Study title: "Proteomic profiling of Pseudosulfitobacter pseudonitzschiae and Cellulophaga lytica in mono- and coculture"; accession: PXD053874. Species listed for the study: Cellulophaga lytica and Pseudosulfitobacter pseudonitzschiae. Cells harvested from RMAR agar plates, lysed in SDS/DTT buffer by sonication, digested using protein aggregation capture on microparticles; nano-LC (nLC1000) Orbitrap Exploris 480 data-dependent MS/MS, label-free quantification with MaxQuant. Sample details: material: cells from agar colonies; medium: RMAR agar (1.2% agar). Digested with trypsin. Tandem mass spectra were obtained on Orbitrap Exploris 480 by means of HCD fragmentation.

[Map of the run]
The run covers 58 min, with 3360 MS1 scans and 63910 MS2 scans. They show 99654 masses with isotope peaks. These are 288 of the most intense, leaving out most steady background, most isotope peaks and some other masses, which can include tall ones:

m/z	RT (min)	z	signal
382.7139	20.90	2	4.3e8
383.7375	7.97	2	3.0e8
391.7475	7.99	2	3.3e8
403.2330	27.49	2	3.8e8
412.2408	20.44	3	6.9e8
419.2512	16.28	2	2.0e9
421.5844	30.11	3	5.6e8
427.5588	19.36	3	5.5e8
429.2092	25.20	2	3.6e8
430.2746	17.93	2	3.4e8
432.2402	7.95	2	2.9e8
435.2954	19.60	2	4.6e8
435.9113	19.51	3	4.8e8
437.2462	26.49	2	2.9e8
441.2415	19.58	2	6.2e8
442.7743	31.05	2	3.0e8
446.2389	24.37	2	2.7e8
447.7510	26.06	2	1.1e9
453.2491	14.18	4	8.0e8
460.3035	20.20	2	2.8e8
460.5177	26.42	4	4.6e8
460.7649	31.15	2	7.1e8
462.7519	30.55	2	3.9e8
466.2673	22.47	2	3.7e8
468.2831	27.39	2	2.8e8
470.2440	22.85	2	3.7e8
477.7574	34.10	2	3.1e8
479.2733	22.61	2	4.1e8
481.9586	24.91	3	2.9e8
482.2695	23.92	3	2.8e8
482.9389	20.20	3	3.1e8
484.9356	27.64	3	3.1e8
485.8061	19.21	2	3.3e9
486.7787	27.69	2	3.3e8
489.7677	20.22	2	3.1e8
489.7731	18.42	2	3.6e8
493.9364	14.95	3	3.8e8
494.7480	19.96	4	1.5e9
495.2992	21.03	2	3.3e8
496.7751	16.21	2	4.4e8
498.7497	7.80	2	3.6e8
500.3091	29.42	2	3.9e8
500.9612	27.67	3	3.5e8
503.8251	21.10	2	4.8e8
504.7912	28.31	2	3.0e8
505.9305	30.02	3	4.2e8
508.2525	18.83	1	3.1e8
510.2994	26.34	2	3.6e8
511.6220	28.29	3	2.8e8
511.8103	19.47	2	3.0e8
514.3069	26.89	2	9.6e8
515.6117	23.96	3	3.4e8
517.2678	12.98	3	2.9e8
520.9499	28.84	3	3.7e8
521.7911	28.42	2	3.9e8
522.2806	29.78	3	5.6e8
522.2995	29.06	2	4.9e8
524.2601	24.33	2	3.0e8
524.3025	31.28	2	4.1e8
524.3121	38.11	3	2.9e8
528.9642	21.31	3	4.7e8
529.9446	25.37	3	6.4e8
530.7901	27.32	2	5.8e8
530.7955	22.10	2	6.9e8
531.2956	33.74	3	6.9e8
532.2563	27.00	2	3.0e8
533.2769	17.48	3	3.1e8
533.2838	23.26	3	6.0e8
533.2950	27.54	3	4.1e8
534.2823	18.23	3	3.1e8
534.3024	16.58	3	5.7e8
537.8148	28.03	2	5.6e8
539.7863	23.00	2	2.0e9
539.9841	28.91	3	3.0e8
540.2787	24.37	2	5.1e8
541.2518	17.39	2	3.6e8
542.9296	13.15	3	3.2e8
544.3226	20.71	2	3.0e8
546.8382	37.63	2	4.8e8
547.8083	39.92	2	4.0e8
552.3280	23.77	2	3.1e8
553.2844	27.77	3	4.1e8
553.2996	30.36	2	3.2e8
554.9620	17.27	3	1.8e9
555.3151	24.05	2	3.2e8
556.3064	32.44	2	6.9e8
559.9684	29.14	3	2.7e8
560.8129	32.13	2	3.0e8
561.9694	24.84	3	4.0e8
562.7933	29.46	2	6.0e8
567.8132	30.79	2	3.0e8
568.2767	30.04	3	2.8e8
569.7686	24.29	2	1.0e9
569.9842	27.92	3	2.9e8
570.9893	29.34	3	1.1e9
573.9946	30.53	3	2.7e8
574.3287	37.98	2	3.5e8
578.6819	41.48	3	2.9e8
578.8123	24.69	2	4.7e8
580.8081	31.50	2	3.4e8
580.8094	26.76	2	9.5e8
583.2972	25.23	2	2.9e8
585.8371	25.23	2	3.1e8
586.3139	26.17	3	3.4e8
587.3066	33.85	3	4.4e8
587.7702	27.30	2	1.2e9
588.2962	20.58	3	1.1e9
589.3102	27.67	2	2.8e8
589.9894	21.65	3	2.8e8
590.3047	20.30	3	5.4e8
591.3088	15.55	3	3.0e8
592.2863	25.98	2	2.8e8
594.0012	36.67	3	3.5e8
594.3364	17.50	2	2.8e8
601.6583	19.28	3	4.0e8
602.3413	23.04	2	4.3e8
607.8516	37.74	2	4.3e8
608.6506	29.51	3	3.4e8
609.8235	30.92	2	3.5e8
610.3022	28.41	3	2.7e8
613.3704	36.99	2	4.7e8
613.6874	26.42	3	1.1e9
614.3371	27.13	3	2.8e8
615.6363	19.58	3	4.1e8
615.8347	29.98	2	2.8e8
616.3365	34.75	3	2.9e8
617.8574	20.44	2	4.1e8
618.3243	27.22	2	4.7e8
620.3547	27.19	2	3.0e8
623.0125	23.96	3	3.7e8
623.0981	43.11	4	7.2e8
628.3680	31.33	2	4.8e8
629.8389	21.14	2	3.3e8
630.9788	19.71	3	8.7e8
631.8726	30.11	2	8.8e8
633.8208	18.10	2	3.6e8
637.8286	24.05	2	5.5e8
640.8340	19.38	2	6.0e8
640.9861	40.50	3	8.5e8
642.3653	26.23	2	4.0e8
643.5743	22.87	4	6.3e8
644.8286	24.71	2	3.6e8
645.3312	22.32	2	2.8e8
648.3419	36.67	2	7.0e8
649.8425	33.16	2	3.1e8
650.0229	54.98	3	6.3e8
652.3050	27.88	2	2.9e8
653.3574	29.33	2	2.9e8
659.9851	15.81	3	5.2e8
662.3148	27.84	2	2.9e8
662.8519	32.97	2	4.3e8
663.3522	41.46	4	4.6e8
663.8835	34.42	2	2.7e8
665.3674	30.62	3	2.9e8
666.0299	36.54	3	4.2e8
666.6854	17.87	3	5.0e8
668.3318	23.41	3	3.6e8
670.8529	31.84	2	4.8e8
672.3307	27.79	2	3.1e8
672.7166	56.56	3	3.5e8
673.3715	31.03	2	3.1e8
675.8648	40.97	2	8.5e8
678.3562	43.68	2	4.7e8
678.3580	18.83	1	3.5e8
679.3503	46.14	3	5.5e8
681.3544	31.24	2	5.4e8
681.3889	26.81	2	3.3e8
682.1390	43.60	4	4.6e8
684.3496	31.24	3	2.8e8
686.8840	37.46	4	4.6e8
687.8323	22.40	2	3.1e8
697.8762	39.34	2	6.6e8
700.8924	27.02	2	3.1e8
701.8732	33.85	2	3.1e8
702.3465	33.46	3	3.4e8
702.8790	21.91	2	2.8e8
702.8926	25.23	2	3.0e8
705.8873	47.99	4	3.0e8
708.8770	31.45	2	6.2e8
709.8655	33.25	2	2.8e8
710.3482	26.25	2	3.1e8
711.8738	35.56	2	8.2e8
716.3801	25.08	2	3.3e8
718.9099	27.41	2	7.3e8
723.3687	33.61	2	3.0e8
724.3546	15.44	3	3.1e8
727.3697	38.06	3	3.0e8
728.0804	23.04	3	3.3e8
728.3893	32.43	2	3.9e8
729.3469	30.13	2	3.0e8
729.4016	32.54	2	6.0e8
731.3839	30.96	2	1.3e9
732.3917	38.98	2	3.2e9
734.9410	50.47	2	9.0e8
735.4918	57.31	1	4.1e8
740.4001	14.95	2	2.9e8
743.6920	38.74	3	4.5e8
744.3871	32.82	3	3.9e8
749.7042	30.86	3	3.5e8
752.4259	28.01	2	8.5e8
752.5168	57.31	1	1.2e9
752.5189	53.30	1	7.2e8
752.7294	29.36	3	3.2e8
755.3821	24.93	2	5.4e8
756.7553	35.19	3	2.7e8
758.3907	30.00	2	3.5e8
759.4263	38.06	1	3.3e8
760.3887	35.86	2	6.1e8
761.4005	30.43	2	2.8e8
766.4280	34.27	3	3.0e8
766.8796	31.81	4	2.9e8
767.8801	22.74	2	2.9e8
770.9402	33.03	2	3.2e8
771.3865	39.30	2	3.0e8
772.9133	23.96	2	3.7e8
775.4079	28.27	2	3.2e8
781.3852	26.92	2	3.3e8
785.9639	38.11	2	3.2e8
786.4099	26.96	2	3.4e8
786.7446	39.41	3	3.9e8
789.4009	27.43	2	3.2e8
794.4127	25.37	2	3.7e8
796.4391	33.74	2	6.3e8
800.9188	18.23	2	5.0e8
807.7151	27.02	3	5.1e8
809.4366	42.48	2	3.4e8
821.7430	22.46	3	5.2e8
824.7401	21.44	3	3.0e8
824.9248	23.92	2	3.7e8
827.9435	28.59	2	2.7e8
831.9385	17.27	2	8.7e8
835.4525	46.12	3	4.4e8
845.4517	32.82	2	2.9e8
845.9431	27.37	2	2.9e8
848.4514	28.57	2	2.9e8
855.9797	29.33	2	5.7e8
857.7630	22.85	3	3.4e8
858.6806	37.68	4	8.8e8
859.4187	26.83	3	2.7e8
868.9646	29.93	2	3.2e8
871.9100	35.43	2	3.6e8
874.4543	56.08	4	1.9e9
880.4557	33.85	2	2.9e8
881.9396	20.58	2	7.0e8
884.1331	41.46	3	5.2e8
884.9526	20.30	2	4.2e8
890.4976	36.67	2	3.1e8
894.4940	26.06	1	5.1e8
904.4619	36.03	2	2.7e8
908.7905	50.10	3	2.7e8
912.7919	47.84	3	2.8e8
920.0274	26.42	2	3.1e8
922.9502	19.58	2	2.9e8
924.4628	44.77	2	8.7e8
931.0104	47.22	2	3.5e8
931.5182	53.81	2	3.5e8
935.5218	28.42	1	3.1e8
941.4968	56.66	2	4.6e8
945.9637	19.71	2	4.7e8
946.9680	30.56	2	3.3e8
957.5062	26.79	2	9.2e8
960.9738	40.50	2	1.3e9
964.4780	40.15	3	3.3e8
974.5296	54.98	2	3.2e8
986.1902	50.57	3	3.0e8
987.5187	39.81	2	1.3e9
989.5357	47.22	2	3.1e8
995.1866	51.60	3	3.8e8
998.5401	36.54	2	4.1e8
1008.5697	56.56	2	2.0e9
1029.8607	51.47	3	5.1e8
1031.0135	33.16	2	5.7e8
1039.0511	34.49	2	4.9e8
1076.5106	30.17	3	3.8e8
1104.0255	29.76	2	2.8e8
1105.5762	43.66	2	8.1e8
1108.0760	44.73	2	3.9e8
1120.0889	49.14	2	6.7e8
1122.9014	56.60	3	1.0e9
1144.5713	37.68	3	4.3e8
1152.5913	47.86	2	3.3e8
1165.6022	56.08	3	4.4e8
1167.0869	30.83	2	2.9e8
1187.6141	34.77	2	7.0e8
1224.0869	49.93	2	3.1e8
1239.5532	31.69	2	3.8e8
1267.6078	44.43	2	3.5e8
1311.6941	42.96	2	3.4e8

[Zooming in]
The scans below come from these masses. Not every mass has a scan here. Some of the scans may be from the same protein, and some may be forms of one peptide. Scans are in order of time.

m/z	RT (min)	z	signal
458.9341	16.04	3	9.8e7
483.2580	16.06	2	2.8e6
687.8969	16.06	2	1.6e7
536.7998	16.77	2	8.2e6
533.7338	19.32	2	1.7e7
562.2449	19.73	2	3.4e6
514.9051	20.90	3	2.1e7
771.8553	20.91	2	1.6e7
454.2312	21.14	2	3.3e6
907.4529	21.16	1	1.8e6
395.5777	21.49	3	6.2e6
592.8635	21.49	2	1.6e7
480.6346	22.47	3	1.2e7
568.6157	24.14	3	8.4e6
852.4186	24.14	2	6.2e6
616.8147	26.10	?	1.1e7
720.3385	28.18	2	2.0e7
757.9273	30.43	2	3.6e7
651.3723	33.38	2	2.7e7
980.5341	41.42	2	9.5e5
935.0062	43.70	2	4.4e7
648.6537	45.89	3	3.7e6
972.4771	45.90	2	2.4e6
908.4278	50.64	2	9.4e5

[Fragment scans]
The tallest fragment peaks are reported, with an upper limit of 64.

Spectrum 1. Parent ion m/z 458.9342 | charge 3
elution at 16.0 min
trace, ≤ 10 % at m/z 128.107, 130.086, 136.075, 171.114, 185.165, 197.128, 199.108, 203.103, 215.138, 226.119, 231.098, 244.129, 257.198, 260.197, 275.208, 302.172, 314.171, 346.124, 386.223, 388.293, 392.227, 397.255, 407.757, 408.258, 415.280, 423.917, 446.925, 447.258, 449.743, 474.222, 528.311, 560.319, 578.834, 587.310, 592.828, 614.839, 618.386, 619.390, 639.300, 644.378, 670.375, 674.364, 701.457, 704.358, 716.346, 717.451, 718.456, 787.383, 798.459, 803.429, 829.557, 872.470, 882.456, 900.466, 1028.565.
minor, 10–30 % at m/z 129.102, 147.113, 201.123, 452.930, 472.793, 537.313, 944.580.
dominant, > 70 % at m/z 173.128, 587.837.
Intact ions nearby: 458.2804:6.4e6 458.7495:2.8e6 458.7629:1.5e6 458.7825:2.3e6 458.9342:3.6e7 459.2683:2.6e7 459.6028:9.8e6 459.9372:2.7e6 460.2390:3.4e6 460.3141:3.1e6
Assignment: SLTEDKLEAIKK 99%
From: sulfate adenylyltransferase (Celly_1971, F0RD92)
Ions assigned:
mz,ion
587.837,y10^2+
173.128,a2
129.102,y1-H2O
201.123,b2
147.113,y1
472.793,y8^2+
537.313,y9^2+
452.930,precursor-H2O^3+
944.580,y8
275.208,y2
528.311,y9-H2O^2+
701.457,y6
578.834,y10-H2O^2+
203.103,internal-TE-CO
130.086,y1-NH3
231.098,internal-TE
197.128,internal-LT-H2O
215.138,internal-LT
829.557,y7
644.378,y11^2+
244.129,internal-DK
415.280,y7^2+
346.124,internal-TED
392.227,y10^3+
474.222,internal-TEDK
257.198,y2-H2O
614.839,b11^2+
302.172,b3
388.293,y3
314.171,internal-LEA

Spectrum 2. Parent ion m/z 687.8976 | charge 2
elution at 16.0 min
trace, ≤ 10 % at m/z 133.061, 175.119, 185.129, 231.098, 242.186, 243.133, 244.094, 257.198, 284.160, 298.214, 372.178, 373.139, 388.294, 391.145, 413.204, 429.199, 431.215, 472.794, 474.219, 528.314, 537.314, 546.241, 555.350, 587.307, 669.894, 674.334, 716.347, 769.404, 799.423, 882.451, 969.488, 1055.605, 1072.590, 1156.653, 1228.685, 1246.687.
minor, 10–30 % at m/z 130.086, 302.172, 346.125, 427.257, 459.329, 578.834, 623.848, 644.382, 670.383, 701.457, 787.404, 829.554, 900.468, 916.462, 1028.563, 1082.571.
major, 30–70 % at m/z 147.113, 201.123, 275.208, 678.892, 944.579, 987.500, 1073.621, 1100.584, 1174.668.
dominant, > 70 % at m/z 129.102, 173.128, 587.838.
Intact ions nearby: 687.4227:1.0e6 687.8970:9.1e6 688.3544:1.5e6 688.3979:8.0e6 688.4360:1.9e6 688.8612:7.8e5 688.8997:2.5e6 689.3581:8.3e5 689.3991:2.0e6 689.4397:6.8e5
The same neutral mass as scan 1, at another charge and at about the same time. Shared peaks include scan 1's y3, y6, y7, y8, y8^2+, y9^2+, y10^2+ and y11^2+.
Assignment: SLTEDKLEAIKK 99%
From: sulfate adenylyltransferase (Celly_1971, F0RD92)
Ions assigned:
mz,ion
587.838,y10^2+
129.102,y1-H2O
173.128,a2
1174.668,y10
678.892,precursor-H2O^2+
275.208,y2
1100.584,b10
201.123,b2
147.113,y1
1073.621,y9
987.500,b9
944.579,y8
829.554,y7
701.457,y6
916.462,b8
459.329,y4
130.086,y1-NH3
302.172,b3
644.382,y11^2+
346.125,internal-TED
427.257,internal-LEAI
578.834,y10-H2O^2+
1082.571,b10-H2O
537.314,y9^2+
284.160,b3-H2O
1228.685,b11
546.241,b5
413.204,b4-H2O
769.404,b7-H2O
528.314,y9-H2O^2+
185.129,internal-AI
674.334,b6
257.198,y2-H2O
472.794,y8^2+
388.294,y3
231.098,internal-TE
969.488,b9-H2O
1055.605,y9-H2O
243.133,internal-LE
1072.590,a10
1156.653,y10-H2O
242.186,internal-KL
474.219,internal-TEDK
431.215,b4

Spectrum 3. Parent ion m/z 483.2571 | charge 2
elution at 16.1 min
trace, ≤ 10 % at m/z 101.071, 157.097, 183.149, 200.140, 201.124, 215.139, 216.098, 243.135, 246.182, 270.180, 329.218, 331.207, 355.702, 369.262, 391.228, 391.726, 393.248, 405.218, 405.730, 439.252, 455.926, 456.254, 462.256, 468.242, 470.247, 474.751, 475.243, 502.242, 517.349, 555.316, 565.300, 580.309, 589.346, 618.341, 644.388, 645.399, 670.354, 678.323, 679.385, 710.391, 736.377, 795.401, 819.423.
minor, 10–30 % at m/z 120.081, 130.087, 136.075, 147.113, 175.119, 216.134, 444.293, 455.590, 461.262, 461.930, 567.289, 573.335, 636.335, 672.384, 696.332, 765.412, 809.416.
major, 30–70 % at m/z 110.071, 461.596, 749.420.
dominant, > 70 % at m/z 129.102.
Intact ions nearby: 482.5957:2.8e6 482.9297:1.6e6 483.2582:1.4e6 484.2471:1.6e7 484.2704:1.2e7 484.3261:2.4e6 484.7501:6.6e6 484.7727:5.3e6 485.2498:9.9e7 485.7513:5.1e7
Assignment: GVIEQTYR 95%
From: sulfate adenylyltransferase (Celly_1971, F0RD92)
Ions assigned:
mz,ion
129.102,a2
696.332,y5
809.416,y6
567.289,y4
136.075,Y immonium
175.119,y1
157.097,b2
270.180,b3
101.071,Q immonium
678.323,y5-H2O
Another precursor seems to contribute: SKLAGDFVK, 2+, precursor 482.78. Ions: y1 147.113, b2 216.134, y2 246.182, b3 329.218, y3 393.248, y5 565.300, y6 636.335, y7 749.420

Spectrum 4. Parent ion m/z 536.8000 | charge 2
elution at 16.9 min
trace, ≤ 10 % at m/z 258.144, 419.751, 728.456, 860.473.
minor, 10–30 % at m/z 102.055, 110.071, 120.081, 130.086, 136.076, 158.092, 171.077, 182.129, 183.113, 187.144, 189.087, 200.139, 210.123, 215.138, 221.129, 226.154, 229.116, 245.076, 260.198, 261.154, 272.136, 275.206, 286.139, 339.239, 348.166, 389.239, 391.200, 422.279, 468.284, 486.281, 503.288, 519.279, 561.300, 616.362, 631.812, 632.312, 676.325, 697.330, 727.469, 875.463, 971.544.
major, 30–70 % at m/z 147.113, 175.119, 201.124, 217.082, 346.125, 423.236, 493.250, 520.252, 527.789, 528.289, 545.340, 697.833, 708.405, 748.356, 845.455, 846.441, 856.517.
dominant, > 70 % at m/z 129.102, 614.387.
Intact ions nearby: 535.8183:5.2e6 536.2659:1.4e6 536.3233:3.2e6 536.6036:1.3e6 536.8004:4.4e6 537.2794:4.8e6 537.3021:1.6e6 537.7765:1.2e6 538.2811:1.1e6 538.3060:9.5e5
Assignment: TDELPKIEK 99%
From: sulfate adenylyltransferase (Celly_1971, F0RD92)
Ions assigned:
mz,ion
614.387,y5
129.102,y1-H2O
217.082,b2
528.289,precursor-NH3^2+
346.125,b3
527.789,precursor-H2O^2+
147.113,y1
856.517,y7
727.469,y6
189.087,a2
130.086,y1-NH3
468.284,internal-ELPK
389.239,y3
339.239,internal-LPK
971.544,y8
102.055,E immonium
258.144,y2-H2O
419.751,y7-H2O^2+

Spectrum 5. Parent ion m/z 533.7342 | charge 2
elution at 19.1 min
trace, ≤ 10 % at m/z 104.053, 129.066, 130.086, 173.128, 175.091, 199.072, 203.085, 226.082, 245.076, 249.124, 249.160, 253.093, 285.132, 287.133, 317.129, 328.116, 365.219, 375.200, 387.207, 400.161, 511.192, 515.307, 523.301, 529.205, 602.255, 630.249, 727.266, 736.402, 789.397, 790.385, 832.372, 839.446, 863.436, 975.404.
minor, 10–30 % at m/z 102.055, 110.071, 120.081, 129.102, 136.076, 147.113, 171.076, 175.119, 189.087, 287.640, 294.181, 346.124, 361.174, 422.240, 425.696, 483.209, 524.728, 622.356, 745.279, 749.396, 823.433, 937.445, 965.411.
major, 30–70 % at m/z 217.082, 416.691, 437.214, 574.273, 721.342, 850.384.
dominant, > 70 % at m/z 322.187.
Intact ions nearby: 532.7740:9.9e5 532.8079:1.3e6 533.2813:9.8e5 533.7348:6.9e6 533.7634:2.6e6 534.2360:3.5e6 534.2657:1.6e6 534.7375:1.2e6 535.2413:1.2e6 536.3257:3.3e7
Assignment: TDEFHDFR 99%
From: sulfate adenylyltransferase (Celly_1971, F0RD92)
Ions assigned:
mz,ion
322.187,y2
574.273,y4
721.342,y5
217.082,b2
850.384,y6
437.214,y3
416.691,y6-H2O^2+
287.640,y4^2+
346.124,b3
483.209,y7^2+
361.174,y5^2+
189.087,a2
110.071,H immonium
745.279,b6
965.411,y7
175.119,y1
524.728,precursor-H2O^2+
120.081,F immonium
425.696,y6^2+
102.055,E immonium
253.093,internal-HD
245.076,internal-DE
832.372,y6-H2O
199.072,b2-H2O
602.255,a5
400.161,internal-FHD
727.266,b6-H2O
529.205,internal-DEFH
328.116,b3-H2O
285.132,internal-FH
630.249,b5
Another precursor seems to contribute: ENSNSLGAFK, 2+, precursor 533.76. Ions: y1 147.113, y2 294.181, y3 365.219, y4 422.240, y6 622.356, y7 736.402, y8 823.433

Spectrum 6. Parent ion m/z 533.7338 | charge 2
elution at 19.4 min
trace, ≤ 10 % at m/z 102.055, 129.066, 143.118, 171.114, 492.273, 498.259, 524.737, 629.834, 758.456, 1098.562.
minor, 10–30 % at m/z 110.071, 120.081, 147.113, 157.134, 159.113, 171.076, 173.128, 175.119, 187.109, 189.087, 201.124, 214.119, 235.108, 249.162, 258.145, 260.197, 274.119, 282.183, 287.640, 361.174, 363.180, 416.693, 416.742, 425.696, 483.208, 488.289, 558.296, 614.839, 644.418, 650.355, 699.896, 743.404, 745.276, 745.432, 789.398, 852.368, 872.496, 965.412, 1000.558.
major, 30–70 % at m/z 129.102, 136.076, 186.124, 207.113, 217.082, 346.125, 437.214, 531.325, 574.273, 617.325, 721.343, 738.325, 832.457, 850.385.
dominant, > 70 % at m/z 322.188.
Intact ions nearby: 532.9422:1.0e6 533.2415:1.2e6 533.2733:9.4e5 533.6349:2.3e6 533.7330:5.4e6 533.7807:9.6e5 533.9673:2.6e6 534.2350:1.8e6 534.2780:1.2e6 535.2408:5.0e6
Same precursor as scan 5 and at about the same time. The peaks in common include that scan's y4, y4^2+, y5, y5^2+, y6, y6^2+, y7 and y7^2+.
Assignment: TDEFHDFR 99%
From: sulfate adenylyltransferase (Celly_1971, F0RD92)
Ions assigned:
mz,ion
322.188,y2
574.273,y4
721.343,y5
217.082,b2
850.385,y6
437.214,y3
346.125,b3
287.640,y4^2+
175.119,y1
483.208,y7^2+
110.071,H immonium
189.087,a2
416.693,y6-H2O^2+
361.174,y5^2+
965.412,y7
745.276,b6
425.696,y6^2+
120.081,F immonium
102.055,E immonium

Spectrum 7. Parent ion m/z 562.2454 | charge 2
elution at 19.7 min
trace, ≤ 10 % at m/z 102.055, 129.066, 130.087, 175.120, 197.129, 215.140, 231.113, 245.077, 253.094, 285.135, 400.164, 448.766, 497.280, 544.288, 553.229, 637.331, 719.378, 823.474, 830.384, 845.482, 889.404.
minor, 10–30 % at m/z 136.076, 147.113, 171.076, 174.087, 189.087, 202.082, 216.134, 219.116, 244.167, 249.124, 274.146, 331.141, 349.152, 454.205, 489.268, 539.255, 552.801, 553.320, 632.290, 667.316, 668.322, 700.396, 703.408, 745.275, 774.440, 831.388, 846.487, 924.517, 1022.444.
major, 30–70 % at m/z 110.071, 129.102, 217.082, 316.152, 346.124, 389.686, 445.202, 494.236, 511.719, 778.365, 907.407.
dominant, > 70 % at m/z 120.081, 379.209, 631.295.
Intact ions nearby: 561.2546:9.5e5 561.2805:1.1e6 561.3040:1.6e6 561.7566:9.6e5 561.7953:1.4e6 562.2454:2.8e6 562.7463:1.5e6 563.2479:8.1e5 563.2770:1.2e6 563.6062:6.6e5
Compared with scan 5, this peptide measures about 57.02 Da heavier. The peaks in common include scan 5's b2, b3 and b6. Shifted by that mass, divided by the ion's charge: scan 5's y2 to 379.209 (y3 here), y3 to 494.236 (y4 here), y4 to 631.295 (y5 here), y4^2+ to 316.152 (y5^2+ here), y5 to 778.365 (y6 here).
Assignment: TDEFHDFRG 99%
From: sulfate adenylyltransferase (Celly_1971, F0RD92)
Ions assigned:
mz,ion
631.295,y5
379.209,y3
120.081,F immonium
494.236,y4
217.082,b2
778.365,y6
316.152,y5^2+
110.071,H immonium
346.124,b3
445.202,y7-H2O^2+
389.686,y6^2+
907.407,y7
511.719,y8^2+
454.205,y7^2+
189.087,a2
745.275,b6
245.077,internal-DE
102.055,E immonium
889.404,y7-H2O
400.164,internal-FHD
253.094,internal-HD
285.135,internal-FH

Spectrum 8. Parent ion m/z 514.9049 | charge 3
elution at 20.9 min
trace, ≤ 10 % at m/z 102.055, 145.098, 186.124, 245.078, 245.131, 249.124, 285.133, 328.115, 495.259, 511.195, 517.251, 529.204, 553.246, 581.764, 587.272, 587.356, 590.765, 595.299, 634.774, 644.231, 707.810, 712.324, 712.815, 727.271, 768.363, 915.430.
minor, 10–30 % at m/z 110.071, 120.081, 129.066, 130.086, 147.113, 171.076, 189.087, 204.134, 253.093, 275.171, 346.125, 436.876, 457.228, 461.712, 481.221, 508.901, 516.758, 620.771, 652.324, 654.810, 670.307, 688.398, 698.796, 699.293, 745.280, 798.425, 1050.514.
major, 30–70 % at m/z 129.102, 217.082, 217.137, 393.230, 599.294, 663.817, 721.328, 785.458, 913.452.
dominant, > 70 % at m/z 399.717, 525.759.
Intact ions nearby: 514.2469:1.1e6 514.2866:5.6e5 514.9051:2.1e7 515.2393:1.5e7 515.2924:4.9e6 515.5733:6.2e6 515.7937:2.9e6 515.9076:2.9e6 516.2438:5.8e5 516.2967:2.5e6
Against scan 7, the neutral mass is about 419.22 Da heavier. Shared peaks include that scan's b2, b3 and b6. Moved by the same mass, divided by the ion's charge: scan 7's y3 to 798.425 (y7 here), y4 to 913.452 (y8 here), y5 to 1050.514 (y9 here), y5^2+ to 525.759 (y9^2+ here), y6^2+ to 599.294 (y10^2+ here).
Assignment: TDEFHDFRGYAGK 99%
From: sulfate adenylyltransferase (Celly_1971, F0RD92)
Ions assigned:
mz,ion
399.717,y7^2+
525.759,y9^2+
599.294,y10^2+
217.082,b2
721.328,y12^2+
663.817,y11^2+
129.102,y1-H2O
913.452,y8
189.087,a2
110.071,H immonium
654.810,y11-H2O^2+
798.425,y7
346.125,b3
130.086,y1-NH3
147.113,y1
204.134,y2
745.280,b6
457.228,y8^2+
253.093,internal-HD
508.901,precursor-H2O^3+
120.081,F immonium
129.066,internal-AG
481.221,y12^3+
1050.514,y9
699.293,b12^2+ isotope
698.796,b12^2+
275.171,y3
516.758,y9-H2O^2+
245.078,internal-DE
712.815,y12-NH3^2+
529.204,internal-DEFH
495.259,y5
285.133,internal-FH
186.124,y2-H2O
328.115,b3-H2O
634.774,b10^2+
727.271,b6-H2O
517.251,y9-NH3^2+
712.324,y12-H2O^2+
102.055,E immonium

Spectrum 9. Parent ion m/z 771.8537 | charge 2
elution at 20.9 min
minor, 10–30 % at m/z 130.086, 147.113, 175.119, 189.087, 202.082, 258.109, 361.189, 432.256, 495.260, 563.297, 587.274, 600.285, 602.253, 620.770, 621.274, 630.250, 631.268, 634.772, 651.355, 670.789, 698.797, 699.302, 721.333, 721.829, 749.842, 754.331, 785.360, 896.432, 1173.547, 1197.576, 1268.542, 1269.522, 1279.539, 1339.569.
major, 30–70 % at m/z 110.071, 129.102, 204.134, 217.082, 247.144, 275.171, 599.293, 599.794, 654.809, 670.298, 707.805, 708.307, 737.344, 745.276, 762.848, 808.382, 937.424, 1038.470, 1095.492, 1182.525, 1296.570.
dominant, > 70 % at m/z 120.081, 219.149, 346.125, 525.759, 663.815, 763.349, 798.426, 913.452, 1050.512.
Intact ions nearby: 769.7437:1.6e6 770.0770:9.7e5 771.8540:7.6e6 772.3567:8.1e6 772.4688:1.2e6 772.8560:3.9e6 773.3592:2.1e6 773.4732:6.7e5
The same neutral mass as scan 8, in a different charge state and at about the same time. Recurring here: scan 8's y5, y7, y8, y9, y9^2+, y10^2+, y11^2+ and y12^2+.
Assignment: TDEFHDFRGYAGK 99%
From: sulfate adenylyltransferase (Celly_1971, F0RD92)
Ions assigned:
mz,ion
913.452,y8
1050.512,y9
346.125,b3
763.349,precursor-H2O^2+ isotope
798.426,y7
663.815,y11^2+
525.759,y9^2+
120.081,F immonium
599.794,y10^2+ isotope
599.293,y10^2+
217.082,b2
762.848,precursor-H2O^2+
745.276,b6
204.134,y2
110.071,H immonium
654.809,y11-H2O^2+
275.171,y3
129.102,y1-H2O
602.253,a5
721.829,y12^2+ isotope
1197.576,y10
699.302,b12^2+ isotope
698.797,b12^2+
721.333,y12^2+
630.250,b5
147.113,y1
634.772,b10^2+
495.260,y5
1339.569,b11
1268.542,b10
651.355,y6
130.086,y1-NH3
189.087,a2
896.432,y8-NH3

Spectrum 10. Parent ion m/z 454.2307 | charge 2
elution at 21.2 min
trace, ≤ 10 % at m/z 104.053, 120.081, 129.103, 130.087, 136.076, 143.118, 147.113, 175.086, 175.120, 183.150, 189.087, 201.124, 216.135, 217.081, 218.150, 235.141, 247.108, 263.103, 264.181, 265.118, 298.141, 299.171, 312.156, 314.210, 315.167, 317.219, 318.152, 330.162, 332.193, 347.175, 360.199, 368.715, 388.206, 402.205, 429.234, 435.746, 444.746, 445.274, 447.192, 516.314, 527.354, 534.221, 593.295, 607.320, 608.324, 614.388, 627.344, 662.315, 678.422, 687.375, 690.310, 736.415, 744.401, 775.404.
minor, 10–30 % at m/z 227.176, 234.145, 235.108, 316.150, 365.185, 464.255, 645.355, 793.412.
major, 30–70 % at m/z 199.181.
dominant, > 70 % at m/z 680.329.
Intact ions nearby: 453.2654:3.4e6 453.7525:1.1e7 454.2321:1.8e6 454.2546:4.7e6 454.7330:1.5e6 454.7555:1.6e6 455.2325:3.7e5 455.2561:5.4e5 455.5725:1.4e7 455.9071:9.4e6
Assignment: DFEALNAK 99%
From: sulfate adenylyltransferase (Celly_1971, F0RD92)
Ions assigned:
mz,ion
235.108,a2
645.355,y6
129.103,y1-H2O
516.314,y5
147.113,y1
120.081,F immonium
775.404,y7-NH3
662.315,a6
263.103,b2
627.344,y6-H2O
445.274,y4
690.310,b6
332.193,y3
130.087,y1-NH3
315.167,y3-NH3
218.150,y2
201.124,y2-NH3
388.206,y7-NH3^2+
Another precursor seems to contribute: LLSEVMSK, 2+, precursor 453.75. Ions: b2 227.176, y2 234.145, b3 314.210, y3 365.185, y4 464.255, y5 593.295, y6 680.329, y7 793.412

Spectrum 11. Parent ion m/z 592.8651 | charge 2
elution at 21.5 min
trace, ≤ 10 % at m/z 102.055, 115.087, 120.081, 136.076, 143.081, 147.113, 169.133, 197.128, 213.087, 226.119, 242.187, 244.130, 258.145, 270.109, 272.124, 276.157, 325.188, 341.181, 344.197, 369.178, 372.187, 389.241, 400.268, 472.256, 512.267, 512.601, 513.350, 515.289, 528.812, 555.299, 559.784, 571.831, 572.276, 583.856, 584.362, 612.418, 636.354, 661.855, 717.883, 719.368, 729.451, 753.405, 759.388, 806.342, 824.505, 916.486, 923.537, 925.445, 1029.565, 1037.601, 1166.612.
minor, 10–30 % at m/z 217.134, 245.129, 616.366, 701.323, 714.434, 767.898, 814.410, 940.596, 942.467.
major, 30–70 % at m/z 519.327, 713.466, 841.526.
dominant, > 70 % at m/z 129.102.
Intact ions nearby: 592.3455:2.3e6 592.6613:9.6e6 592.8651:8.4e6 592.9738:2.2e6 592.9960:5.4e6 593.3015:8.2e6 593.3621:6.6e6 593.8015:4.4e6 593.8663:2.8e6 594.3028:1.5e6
Assignment: FPVQTVIRPK 99%
From: sulfate adenylyltransferase (Celly_1971, F0RD92)
Ions assigned:
mz,ion
129.102,y1-H2O
841.526,y7
519.327,y9^2+
713.466,y6
940.596,y8
245.129,b2
217.134,a2
612.418,y5
147.113,y1
120.081,F immonium
513.350,y4
325.188,internal-PVQ
824.505,y7-NH3
584.362,precursor-H2O^2+ isotope
583.856,precursor-H2O^2+
400.268,y3
472.256,b4
344.197,b3
Another precursor seems to contribute: DKQLEYSFR, 2+, precursor 593.30. Ions: b2 244.130, b3 372.187, y5 701.323, y6 814.410, y7 942.467

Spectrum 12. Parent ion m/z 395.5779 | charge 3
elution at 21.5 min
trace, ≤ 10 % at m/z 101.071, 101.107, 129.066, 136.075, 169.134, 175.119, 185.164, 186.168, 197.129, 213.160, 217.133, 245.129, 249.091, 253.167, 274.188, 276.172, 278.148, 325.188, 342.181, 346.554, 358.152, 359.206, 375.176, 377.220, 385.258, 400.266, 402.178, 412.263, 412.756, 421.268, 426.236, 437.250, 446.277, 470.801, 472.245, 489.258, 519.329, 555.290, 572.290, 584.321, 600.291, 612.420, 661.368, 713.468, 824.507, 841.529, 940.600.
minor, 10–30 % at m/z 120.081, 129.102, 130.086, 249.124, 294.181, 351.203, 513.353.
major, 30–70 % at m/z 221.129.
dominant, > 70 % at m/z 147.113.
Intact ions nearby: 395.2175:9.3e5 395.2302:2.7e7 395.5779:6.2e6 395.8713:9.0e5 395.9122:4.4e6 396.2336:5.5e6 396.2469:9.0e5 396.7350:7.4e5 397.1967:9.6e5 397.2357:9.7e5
The same neutral mass as scan 11, at another charge and at about the same time. The peaks in common include that scan's y1, y3, y4, y5, y6, y7, y8 and y9^2+.
Assignment: FPVQTVIRPK 99%
From: sulfate adenylyltransferase (Celly_1971, F0RD92)
Ions assigned:
mz,ion
147.113,y1
120.081,F immonium
129.102,y1-H2O
130.086,y1-NH3
513.353,y4
346.554,y9^3+
713.468,y6
519.329,y9^2+
169.134,internal-PV-CO
101.071,Q immonium
841.529,y7
412.756,y7-NH3^2+
612.420,y5
197.129,internal-PV
470.801,y8^2+
400.266,y3
824.507,y7-NH3
412.263,y7-H2O^2+
245.129,b2
325.188,internal-PVQ
426.236,internal-PVQT
421.268,y7^2+
940.600,y8
213.160,internal-VI
101.107,K immonium
555.290,b5-H2O
217.133,a2
185.164,internal-VI-CO

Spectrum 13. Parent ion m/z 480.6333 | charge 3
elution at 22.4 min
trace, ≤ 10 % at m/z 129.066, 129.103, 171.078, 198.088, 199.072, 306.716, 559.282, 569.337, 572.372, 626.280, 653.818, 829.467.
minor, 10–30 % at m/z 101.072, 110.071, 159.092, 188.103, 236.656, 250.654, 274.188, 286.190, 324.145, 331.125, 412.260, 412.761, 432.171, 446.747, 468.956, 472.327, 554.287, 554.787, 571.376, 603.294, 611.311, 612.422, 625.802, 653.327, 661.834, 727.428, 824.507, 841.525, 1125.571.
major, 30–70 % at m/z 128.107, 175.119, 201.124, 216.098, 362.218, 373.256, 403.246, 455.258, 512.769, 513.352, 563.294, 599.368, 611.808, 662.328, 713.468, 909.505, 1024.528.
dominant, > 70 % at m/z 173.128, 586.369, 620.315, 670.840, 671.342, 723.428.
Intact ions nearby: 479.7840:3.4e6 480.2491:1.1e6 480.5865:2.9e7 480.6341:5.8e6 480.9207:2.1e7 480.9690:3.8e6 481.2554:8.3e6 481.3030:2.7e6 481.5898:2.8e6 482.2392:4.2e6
Against scan 11, this peptide measures about 255.16 Da heavier. The peaks in common include scan 11's y4, y5, y6 and y7. Shifted by that mass: that scan's b3 to 599.368 (b5 here), b4 to 727.428 (b6 here).
Assignment: VRFPVQTVIRPK 99%
From: sulfate adenylyltransferase (Celly_1971, F0RD92)
Ions assigned:
mz,ion
403.246,b3
599.368,b5
713.468,y6
513.352,y4
612.422,y5
571.376,a5
824.507,y7-NH3
101.072,Q immonium
841.525,y7
727.428,b6
250.654,b4^2+
412.260,y7-H2O^2+
129.103,y1-H2O
306.716,y5^2+
Another precursor seems to contribute: VTNTDWHNVVVR, 3+, precursor 480.59. Ions: y1 175.119, b2 201.124, y2 274.188, y3 373.256, y4 472.327, y5 586.369, y6 723.428, y7 909.505

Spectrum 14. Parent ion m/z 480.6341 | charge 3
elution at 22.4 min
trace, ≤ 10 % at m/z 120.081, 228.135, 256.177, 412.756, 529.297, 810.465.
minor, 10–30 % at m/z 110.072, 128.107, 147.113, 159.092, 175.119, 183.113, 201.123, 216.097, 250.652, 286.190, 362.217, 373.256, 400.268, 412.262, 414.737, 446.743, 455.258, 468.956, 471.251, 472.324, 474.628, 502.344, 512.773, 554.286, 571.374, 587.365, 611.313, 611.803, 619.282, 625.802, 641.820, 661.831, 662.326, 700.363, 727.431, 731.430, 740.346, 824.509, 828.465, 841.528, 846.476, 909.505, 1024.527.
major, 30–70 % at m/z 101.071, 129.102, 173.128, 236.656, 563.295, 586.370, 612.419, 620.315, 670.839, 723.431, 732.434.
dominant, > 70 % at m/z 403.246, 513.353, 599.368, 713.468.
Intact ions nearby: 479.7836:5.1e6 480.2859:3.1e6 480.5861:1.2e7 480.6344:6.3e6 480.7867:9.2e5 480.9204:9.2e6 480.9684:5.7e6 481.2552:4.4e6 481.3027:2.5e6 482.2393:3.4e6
The same precursor as scan 13 and at about the same time. The peaks in common include that scan's b3, b4^2+, b5, b6, y4, y5, y6 and y7.
Assignment: VRFPVQTVIRPK 99%
From: sulfate adenylyltransferase (Celly_1971, F0RD92)
Ions assigned:
mz,ion
713.468,y6
599.368,b5
403.246,b3
513.353,y4
612.419,y5
101.071,Q immonium
129.102,y1-H2O
727.431,b6
841.528,y7
571.374,a5
828.465,b7
414.737,b7^2+
250.652,b4^2+
147.113,y1
400.268,y3
474.628,precursor-H2O^3+
412.262,y7-H2O^2+
412.756,y7-NH3^2+
810.465,b7-H2O
120.081,b2-NH3^2+
256.177,b2
Another precursor seems to contribute: VTNTDWHNVVVR, 3+, precursor 480.59. Ions: y1 175.119, b2 201.123, y3 373.256, y4 472.324, y5 586.370, y6 723.431, y7 909.505, y8 1024.527

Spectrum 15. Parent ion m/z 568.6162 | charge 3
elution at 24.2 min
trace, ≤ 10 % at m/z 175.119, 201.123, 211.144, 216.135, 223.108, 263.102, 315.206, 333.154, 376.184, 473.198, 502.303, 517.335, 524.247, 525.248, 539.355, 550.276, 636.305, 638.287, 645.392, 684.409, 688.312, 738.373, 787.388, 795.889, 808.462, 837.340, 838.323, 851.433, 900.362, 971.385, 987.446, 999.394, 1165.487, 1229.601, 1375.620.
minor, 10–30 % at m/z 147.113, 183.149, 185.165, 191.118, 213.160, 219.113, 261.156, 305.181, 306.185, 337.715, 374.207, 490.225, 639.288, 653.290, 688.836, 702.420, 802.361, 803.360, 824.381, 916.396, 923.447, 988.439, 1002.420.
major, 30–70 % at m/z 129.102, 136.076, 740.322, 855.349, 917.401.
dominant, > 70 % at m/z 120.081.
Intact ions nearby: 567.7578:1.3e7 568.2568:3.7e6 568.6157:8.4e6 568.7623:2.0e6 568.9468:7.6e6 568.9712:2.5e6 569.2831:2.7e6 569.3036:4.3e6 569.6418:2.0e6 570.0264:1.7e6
Assignment: LSKPIYFDSYNDNK 99%
From: sulfate adenylyltransferase (Celly_1971, F0RD92)
Ions assigned:
mz,ion
120.081,F immonium
136.076,Y immonium
129.102,y1-H2O
855.349,y7
740.322,y6
490.225,y4
653.290,y5
702.420,b6
1002.420,y8
261.156,y2
183.149,internal-PI-CO
147.113,y1
374.207,internal-PIY
1165.487,y9
376.184,y3
684.409,b6-H2O
211.144,internal-PI
539.355,b5
837.340,y7-H2O
1375.620,y11
688.312,y11^2+
216.135,internal-SK
263.102,internal-FD
502.303,internal-KPIY
201.123,b2
636.305,internal-PIYFD
838.323,y7-NH3
473.198,y4-NH3
Another precursor seems to contribute: TKVFEEYYQLEKK, 3+, precursor 568.97. Ions: y4 517.335, y5 645.392, y6 808.462, y9 1229.601

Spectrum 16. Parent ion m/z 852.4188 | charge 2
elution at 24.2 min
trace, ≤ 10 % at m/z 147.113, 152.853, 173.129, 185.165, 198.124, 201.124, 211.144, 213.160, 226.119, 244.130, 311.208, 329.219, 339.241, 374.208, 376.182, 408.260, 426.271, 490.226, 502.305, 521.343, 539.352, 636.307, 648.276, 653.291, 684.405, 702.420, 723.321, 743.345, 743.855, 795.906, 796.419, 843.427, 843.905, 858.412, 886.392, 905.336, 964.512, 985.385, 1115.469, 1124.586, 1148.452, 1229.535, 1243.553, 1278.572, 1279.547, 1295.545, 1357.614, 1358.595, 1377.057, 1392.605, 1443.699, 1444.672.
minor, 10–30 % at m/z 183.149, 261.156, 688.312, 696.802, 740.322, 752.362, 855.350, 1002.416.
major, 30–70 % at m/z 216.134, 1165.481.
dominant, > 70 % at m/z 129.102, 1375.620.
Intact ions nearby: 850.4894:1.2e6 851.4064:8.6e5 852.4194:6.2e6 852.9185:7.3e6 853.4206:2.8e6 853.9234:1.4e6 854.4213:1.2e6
Same neutral mass as scan 15, in a different charge state and at about the same time. Shared peaks include scan 15's y4, y5, y6, y7, y8, y9, y11 and y11^2+.
Assignment: LSKPIYFDSYNDNK 99%
From: sulfate adenylyltransferase (Celly_1971, F0RD92)
Ions assigned:
mz,ion
129.102,y1-H2O
1375.620,y11
216.134,internal-SK
1165.481,y9
752.362,y12^2+
1002.416,y8
740.322,y6
688.312,y11^2+
855.350,y7
261.156,y2
183.149,internal-PI-CO
1278.572,y10
1358.595,y11-NH3
211.144,internal-PI
374.208,internal-PIY
490.226,y4
329.219,b3
198.124,internal-SK-H2O
636.307,internal-PIYFD
311.208,b3-H2O
843.905,precursor-NH3^2+
1357.614,y11-H2O
147.113,y1
653.291,y5
426.271,b4
376.182,y3
539.352,b5
702.420,b6
201.124,b2
339.241,internal-KPI
964.512,b8
173.129,a2
502.305,internal-KPIY
408.260,b4-H2O
521.343,b5-H2O
985.385,y8-NH3
244.130,y2-NH3
1148.452,y9-NH3
684.405,b6-H2O

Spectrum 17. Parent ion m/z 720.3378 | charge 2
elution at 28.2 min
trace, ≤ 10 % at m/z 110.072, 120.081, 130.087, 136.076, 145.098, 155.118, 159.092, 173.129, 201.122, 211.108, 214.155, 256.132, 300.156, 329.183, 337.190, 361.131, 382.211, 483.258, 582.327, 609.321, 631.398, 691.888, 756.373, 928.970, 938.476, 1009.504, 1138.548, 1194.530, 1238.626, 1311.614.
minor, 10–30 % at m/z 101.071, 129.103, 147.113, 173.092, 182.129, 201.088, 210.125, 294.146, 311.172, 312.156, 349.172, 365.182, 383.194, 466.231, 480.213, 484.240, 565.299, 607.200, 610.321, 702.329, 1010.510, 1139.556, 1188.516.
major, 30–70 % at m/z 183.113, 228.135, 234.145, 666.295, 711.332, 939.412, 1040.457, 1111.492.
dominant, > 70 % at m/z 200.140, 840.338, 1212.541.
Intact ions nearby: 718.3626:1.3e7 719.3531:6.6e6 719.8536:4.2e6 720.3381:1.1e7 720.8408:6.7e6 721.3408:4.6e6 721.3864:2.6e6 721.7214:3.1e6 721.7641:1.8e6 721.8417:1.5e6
Assignment: QVTATVC[+71.0371]WMDSK 90%
From: sulfate adenylyltransferase (Celly_1971, F0RD92)
Ions assigned:
mz,ion
1212.541,y10
200.140,a2
840.338,y6
1040.457,y8
711.332,precursor-H2O^2+
939.412,y7
183.113,internal-VT-H2O
666.295,y5
1111.492,y9
234.145,y2
228.135,b2
129.103,y1-H2O
312.156,b3-NH3
480.213,y4
349.172,y3
210.125,b2-H2O
173.092,internal-TA
1188.516,b10-H2O
147.113,y1
484.240,b5-NH3
607.200,internal-C[+71.0371]WMD
311.172,b3-H2O
101.071,a1
383.194,b4-NH3
329.183,b3
201.122,internal-VT
211.108,b2-NH3
361.131,internal-C[+71.0371]W
1194.530,y10-H2O
582.327,b6-H2O
382.211,b4-H2O
173.129,internal-VT-CO
483.258,b5-H2O
756.373,b7-H2O
1311.614,y11
145.098,internal-TA-CO
130.087,y1-NH3
159.092,W immonium

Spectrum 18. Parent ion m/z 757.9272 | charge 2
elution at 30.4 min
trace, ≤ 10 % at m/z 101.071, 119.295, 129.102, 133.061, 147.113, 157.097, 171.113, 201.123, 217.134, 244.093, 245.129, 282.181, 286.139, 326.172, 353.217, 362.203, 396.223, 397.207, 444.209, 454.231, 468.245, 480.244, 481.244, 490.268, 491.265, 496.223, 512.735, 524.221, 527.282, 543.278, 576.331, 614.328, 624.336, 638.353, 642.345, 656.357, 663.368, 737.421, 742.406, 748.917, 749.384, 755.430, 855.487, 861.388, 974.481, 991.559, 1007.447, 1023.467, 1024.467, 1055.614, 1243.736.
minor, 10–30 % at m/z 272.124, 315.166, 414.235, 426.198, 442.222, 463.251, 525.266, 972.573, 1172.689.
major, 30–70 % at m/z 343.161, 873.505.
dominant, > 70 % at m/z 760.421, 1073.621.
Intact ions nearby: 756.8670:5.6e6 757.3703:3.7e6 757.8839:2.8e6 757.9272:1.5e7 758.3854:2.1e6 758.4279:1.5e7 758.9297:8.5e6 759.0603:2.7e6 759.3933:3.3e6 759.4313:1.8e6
Assignment: VGDAVTVLPSLTQSK 99%
From: sulfate adenylyltransferase (Celly_1971, F0RD92)
Ions assigned:
mz,ion
760.421,y7
1073.621,y10
873.505,y8
343.161,b4
972.573,y9
272.124,b3
525.266,b6-H2O
1172.689,y11
315.166,a4
463.251,y4
543.278,b6
624.336,b7-H2O
244.093,internal-GDA
129.102,a2
642.345,b7
362.203,y3
742.406,y7-H2O
748.917,precursor-H2O^2+
737.421,b8-H2O
663.368,y6
855.487,y8-H2O
527.282,internal-PSLTQ
576.331,y5
1055.614,y10-H2O
147.113,y1
201.123,internal-VT
157.097,b2
1243.736,y12
755.430,b8
101.071,Q immonium
286.139,internal-DAV
171.113,internal-AV

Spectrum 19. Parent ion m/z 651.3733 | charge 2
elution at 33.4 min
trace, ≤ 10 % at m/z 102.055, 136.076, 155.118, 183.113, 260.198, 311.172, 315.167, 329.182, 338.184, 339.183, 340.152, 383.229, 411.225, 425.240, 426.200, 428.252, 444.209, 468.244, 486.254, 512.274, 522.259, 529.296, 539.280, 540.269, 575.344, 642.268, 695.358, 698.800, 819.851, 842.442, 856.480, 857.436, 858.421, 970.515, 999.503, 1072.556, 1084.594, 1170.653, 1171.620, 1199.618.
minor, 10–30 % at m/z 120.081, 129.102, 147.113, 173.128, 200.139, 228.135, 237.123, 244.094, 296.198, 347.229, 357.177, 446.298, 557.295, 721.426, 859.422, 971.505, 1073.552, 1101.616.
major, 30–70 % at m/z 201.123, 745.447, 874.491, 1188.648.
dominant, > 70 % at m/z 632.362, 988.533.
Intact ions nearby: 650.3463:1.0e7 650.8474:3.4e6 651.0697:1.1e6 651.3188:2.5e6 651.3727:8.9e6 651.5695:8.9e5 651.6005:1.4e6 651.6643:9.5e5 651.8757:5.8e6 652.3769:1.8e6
Assignment: LSLNEIGEVSIK 99%
From: sulfate adenylyltransferase (Celly_1971, F0RD92)
Ions assigned:
mz,ion
632.362,y6
988.533,y9
745.447,y7
874.491,y8
201.123,b2
1188.648,y11
173.128,a2
1101.616,y10
347.229,y3
228.135,internal-LN
357.177,internal-LNE
446.298,y4
296.198,b3-H2O
200.139,internal-LN-CO
971.505,y9-NH3
129.102,y1-H2O
244.094,internal-NE
147.113,y1
557.295,b5
540.269,b5-NH3
183.113,b2-H2O
444.209,internal-SLNE
102.055,E immonium
856.480,y8-H2O
575.344,y5
1084.594,y10-NH3
315.167,internal-SLN
260.198,y2
539.280,b5-H2O
1171.620,y11-NH3
428.252,b4
411.225,b4-NH3
529.296,a5
970.515,y9-H2O
486.254,y9-NH3^2+

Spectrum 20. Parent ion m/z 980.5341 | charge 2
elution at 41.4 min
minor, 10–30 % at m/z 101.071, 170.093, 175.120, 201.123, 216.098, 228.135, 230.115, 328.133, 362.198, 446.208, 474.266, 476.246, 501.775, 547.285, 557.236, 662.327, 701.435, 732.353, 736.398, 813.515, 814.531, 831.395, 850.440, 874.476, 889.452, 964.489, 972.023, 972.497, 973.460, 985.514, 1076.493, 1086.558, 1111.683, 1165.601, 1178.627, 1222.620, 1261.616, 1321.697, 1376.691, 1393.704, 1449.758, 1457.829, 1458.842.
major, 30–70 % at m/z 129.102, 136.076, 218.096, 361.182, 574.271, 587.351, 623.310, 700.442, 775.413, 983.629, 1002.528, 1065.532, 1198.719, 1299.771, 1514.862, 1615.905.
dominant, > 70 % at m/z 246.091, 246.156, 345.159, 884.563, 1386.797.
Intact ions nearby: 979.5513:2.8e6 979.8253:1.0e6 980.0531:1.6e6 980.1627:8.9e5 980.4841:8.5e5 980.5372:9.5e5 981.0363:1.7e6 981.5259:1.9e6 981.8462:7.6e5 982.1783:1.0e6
Assignment: NMVTGASTSQVAIILIDAR 99%
From: sulfate adenylyltransferase (Celly_1971, F0RD92)
Ions assigned:
mz,ion
246.091,b2
1386.797,y13
345.159,b3
246.156,y2
884.563,y8
1615.905,y16
1198.719,y11
1514.862,y15
218.096,a2
700.442,y6
587.351,y5
1299.771,y12
983.629,y9
361.182,y3
574.271,b6
228.135,internal-QV
813.515,y7
1111.683,y10
972.023,precursor-NH3^2+
1458.842,y14 isotope
474.266,y4
1457.829,y14
175.120,y1
446.208,b4
201.123,internal-VT
101.071,Q immonium
557.236,b6-NH3
230.115,internal-TGA
1076.493,b11
328.133,b3-NH3
216.098,internal-SQ
Another precursor seems to contribute: NKYNAAINLYGVQVNTITNNIFNNTK, 3+, precursor 981.18. Ions: y4 476.246, b6 662.327, y6 736.398, b7 775.413, y7 850.440, b8 889.452, y8 964.489, y9 1065.532, b10 1165.601, b11 1222.620, b12 1321.697, y12 1393.704, b13 1449.758

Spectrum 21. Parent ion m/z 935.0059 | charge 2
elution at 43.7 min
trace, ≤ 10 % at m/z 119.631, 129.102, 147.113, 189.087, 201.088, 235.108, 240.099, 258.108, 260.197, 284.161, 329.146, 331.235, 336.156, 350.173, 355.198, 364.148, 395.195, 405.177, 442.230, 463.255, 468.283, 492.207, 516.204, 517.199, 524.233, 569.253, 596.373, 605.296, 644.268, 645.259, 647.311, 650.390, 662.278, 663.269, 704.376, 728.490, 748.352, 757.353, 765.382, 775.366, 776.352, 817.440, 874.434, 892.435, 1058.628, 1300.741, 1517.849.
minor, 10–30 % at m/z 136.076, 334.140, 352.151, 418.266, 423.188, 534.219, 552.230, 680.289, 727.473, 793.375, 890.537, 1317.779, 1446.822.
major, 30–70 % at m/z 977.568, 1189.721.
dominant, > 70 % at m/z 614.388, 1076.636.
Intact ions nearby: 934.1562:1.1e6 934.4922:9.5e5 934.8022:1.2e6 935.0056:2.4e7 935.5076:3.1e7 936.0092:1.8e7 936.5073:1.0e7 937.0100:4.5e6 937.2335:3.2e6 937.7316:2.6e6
Assignment: STYAEQIVSYIPVSALK 99%
From: sulfate adenylyltransferase (Celly_1971, F0RD92)
Ions assigned:
mz,ion
614.388,y6
1076.636,y10
977.568,y9
1189.721,y11
334.140,b3-H2O
727.473,y7
890.537,y8
136.076,Y immonium
1317.779,y12
680.289,b6
423.188,b4
793.375,b7
352.151,b3
552.230,b5
418.266,y4
1446.822,y13
534.219,b5-H2O
662.278,b6-H2O
329.146,internal-AEQ
775.366,b7-H2O
492.207,internal-YAEQ
364.148,internal-YAE
468.283,internal-PVSAL
1300.741,y12-NH3
355.198,internal-PVSA
258.108,internal-EQ
235.108,internal-YA
405.177,b4-H2O
1517.849,y14
892.435,b8
524.233,a5
442.230,internal-AEQI
663.269,b6-NH3
874.434,b8-H2O
147.113,y1
201.088,internal-AE
331.235,y3
260.197,y2
765.382,a7
776.352,b7-NH3
596.373,y6-H2O
129.102,y1-H2O
189.087,b2
350.173,internal-VSY
395.195,a4
284.161,internal-PVS
240.099,internal-EQ-H2O
1058.628,y10-H2O
336.156,internal-TYA
463.255,internal-IVSY
650.390,y12-H2O^2+

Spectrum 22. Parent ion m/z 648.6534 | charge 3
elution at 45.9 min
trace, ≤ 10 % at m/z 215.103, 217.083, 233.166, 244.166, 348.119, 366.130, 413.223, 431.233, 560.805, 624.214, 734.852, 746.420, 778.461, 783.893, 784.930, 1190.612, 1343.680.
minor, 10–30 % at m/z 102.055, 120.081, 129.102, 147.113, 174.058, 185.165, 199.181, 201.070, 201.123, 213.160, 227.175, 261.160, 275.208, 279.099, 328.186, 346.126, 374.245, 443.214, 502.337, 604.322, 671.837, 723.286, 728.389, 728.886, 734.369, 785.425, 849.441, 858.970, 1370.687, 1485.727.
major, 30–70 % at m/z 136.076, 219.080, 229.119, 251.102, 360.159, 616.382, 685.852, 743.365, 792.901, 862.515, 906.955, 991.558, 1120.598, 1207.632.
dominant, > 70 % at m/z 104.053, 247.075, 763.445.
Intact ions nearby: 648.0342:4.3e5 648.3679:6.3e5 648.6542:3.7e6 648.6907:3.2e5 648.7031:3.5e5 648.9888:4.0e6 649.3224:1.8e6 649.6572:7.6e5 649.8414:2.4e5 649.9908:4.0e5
Assignment: MDLVDYSEEVFNNIKK 99%
From: sulfate adenylyltransferase (Celly_1971, F0RD92)
Ions assigned:
mz,ion
247.075,b2
104.053,M immonium
763.445,y6
743.365,y12^2+
1207.632,y10
360.159,b3
792.901,y13^2+
991.558,y8
862.515,y7
219.080,a2
685.852,y11^2+
136.076,Y immonium
1120.598,y9
616.382,y5
229.119,internal-DL
251.102,internal-YS
906.955,y15^2+
1485.727,y12
849.441,y14^2+
201.123,internal-DL-CO
604.322,y10^2+
120.081,F immonium
328.186,internal-DLV
129.102,y1-H2O
185.165,internal-LV-CO
275.208,y2
147.113,y1
443.214,internal-DLVD
102.055,E immonium
1370.687,y11
502.337,y4
279.099,internal-DY
213.160,internal-LV
346.126,internal-SEE
366.130,internal-DYS
217.083,internal-SE
734.852,y12-NH3^2+
560.805,y9^2+
746.420,y6-NH3
348.119,internal-DYS-H2O
783.893,y13-H2O^2+
1190.612,y10-NH3
215.103,internal-VD

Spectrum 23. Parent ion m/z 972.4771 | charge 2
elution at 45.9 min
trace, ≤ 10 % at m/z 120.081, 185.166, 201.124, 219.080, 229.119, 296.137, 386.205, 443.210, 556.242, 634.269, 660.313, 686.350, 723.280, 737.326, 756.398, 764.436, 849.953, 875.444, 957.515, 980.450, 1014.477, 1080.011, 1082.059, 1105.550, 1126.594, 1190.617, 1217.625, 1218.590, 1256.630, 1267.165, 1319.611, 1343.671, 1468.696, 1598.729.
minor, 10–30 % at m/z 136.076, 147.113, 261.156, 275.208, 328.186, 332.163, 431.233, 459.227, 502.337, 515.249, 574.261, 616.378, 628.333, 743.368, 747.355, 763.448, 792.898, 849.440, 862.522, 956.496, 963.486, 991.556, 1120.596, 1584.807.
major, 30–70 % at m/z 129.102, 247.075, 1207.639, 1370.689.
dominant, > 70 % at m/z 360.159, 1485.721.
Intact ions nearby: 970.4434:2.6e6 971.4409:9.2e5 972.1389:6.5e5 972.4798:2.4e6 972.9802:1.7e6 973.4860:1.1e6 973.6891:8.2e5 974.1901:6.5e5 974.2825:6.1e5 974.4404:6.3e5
Same neutral mass as scan 22, at another charge and at about the same time. Shared peaks include that scan's y8, y9, y10, y11, y12, y12^2+, y13^2+ and y14^2+.
Assignment: MDLVDYSEEVFNNIKK 99%
From: sulfate adenylyltransferase (Celly_1971, F0RD92)
Ions assigned:
mz,ion
360.159,b3
1485.721,y12
1207.639,y10
247.075,b2
1370.689,y11
129.102,y1-H2O
1120.596,y9
763.448,y6
991.556,y8
328.186,internal-DLV
862.522,y7
574.261,b5
459.227,b4
616.378,y5
275.208,y2
743.368,y12^2+
332.163,a3
136.076,Y immonium
502.337,y4
849.440,y14^2+
792.898,y13^2+
963.486,precursor-H2O^2+
1584.807,y13
147.113,y1
431.233,a4
120.081,F immonium
1468.696,y12-NH3
229.119,internal-DL
201.124,internal-DL-CO
219.080,a2
737.326,b6
1190.617,y10-NH3
556.242,b5-H2O
Another precursor seems to contribute: AGKEELQTVFDVYDDVTEKIEEDNK, 3+, precursor 972.14. Ions: y2 261.156, b4 386.205, b5 515.249, b6 628.333, y5 634.269, y6 747.355, y7 875.444

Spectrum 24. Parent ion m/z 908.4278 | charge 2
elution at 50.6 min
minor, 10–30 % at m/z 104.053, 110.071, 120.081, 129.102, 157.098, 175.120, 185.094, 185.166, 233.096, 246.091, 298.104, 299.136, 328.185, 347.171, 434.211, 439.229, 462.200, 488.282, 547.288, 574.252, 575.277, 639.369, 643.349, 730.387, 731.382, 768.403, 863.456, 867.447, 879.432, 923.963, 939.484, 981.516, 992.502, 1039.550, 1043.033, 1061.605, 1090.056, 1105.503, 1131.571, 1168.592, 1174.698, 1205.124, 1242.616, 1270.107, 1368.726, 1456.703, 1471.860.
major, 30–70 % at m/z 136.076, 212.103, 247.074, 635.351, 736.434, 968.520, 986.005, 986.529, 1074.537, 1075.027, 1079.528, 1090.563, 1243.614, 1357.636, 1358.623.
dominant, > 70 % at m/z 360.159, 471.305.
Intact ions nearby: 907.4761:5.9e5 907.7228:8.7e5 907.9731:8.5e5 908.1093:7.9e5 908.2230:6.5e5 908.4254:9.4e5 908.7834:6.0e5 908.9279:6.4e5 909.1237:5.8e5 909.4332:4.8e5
Relative to scan 22, the neutral mass is about 128.10 Da lighter. Shared peaks include scan 22's b2 and b3. Moved by the same mass: that scan's y5 to 488.282 (y4 here), y6 to 635.351 (y5 here), y8 to 863.456 (y7 here), y9 to 992.502 (y8 here), y10 to 1079.528 (y9 here).
Assignment: MDLVDYSEEVFNNIK 99%
From: sulfate adenylyltransferase (Celly_1971, F0RD92)
Ions assigned:
mz,ion
360.159,b3
247.074,b2
1357.636,y11
1079.528,y9
136.076,Y immonium
635.351,y5
129.102,y1-H2O
120.081,F immonium
992.502,y8
104.053,M immonium
488.282,y4
1456.703,y12
863.456,y7
574.252,b5
328.185,internal-DLV
Another precursor seems to contribute: SPGGYLGEDIDVLYDFIHSGDPAKR, 3+, precursor 907.78. Ions: y1 175.120, b2 185.094, b4 299.136, b5 462.200, y4 471.305, y6 643.349, y7 730.387, y8 867.447, y11 1242.616

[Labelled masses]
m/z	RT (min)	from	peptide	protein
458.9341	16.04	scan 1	SLTEDKLEAIKK	sulfate adenylyltransferase (F0RD92)
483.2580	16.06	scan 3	GVIEQTYR	sulfate adenylyltransferase (F0RD92)
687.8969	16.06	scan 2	SLTEDKLEAIKK	sulfate adenylyltransferase (F0RD92)
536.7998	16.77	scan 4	TDELPKIEK	sulfate adenylyltransferase (F0RD92)
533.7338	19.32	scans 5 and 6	TDEFHDFR	sulfate adenylyltransferase (F0RD92)
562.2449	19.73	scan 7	TDEFHDFRG	sulfate adenylyltransferase (F0RD92)
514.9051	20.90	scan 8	TDEFHDFRGYAGK	sulfate adenylyltransferase (F0RD92)
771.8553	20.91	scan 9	TDEFHDFRGYAGK	sulfate adenylyltransferase (F0RD92)
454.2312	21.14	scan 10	DFEALNAK	sulfate adenylyltransferase (F0RD92)
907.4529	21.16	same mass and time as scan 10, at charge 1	DFEALNAK	sulfate adenylyltransferase (F0RD92)
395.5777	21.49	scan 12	FPVQTVIRPK	sulfate adenylyltransferase (F0RD92)
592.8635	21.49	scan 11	FPVQTVIRPK	sulfate adenylyltransferase (F0RD92)
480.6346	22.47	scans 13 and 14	VRFPVQTVIRPK	sulfate adenylyltransferase (F0RD92)
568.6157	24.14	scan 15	LSKPIYFDSYNDNK	sulfate adenylyltransferase (F0RD92)
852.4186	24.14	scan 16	LSKPIYFDSYNDNK	sulfate adenylyltransferase (F0RD92)
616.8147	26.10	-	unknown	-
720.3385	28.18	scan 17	QVTATVC[+71.0371]WMDSK	sulfate adenylyltransferase (F0RD92)
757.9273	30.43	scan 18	VGDAVTVLPSLTQSK	sulfate adenylyltransferase (F0RD92)
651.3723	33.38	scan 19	LSLNEIGEVSIK	sulfate adenylyltransferase (F0RD92)
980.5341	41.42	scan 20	NMVTGASTSQVAIILIDAR	sulfate adenylyltransferase (F0RD92)
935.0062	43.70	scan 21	STYAEQIVSYIPVSALK	sulfate adenylyltransferase (F0RD92)
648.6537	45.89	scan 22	MDLVDYSEEVFNNIKK	sulfate adenylyltransferase (F0RD92)
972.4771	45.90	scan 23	MDLVDYSEEVFNNIKK	sulfate adenylyltransferase (F0RD92)
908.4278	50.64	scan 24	MDLVDYSEEVFNNIK	sulfate adenylyltransferase (F0RD92)

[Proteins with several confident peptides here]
- Scans 1, 2, 3, 4, 5, 6, 7, 8, 9, 10, 11, 12, 13, 14, 15, 16, 17, 18, 19, 20, 21, 22, 23 and 24: 17 peptides of sulfate adenylyltransferase (Celly_1971, F0RD92). These scans cover residues 29-40, 97-115, 117-124, 144-184, 221-245, 253-267, 306-326 and 368-393 of its 415 residues.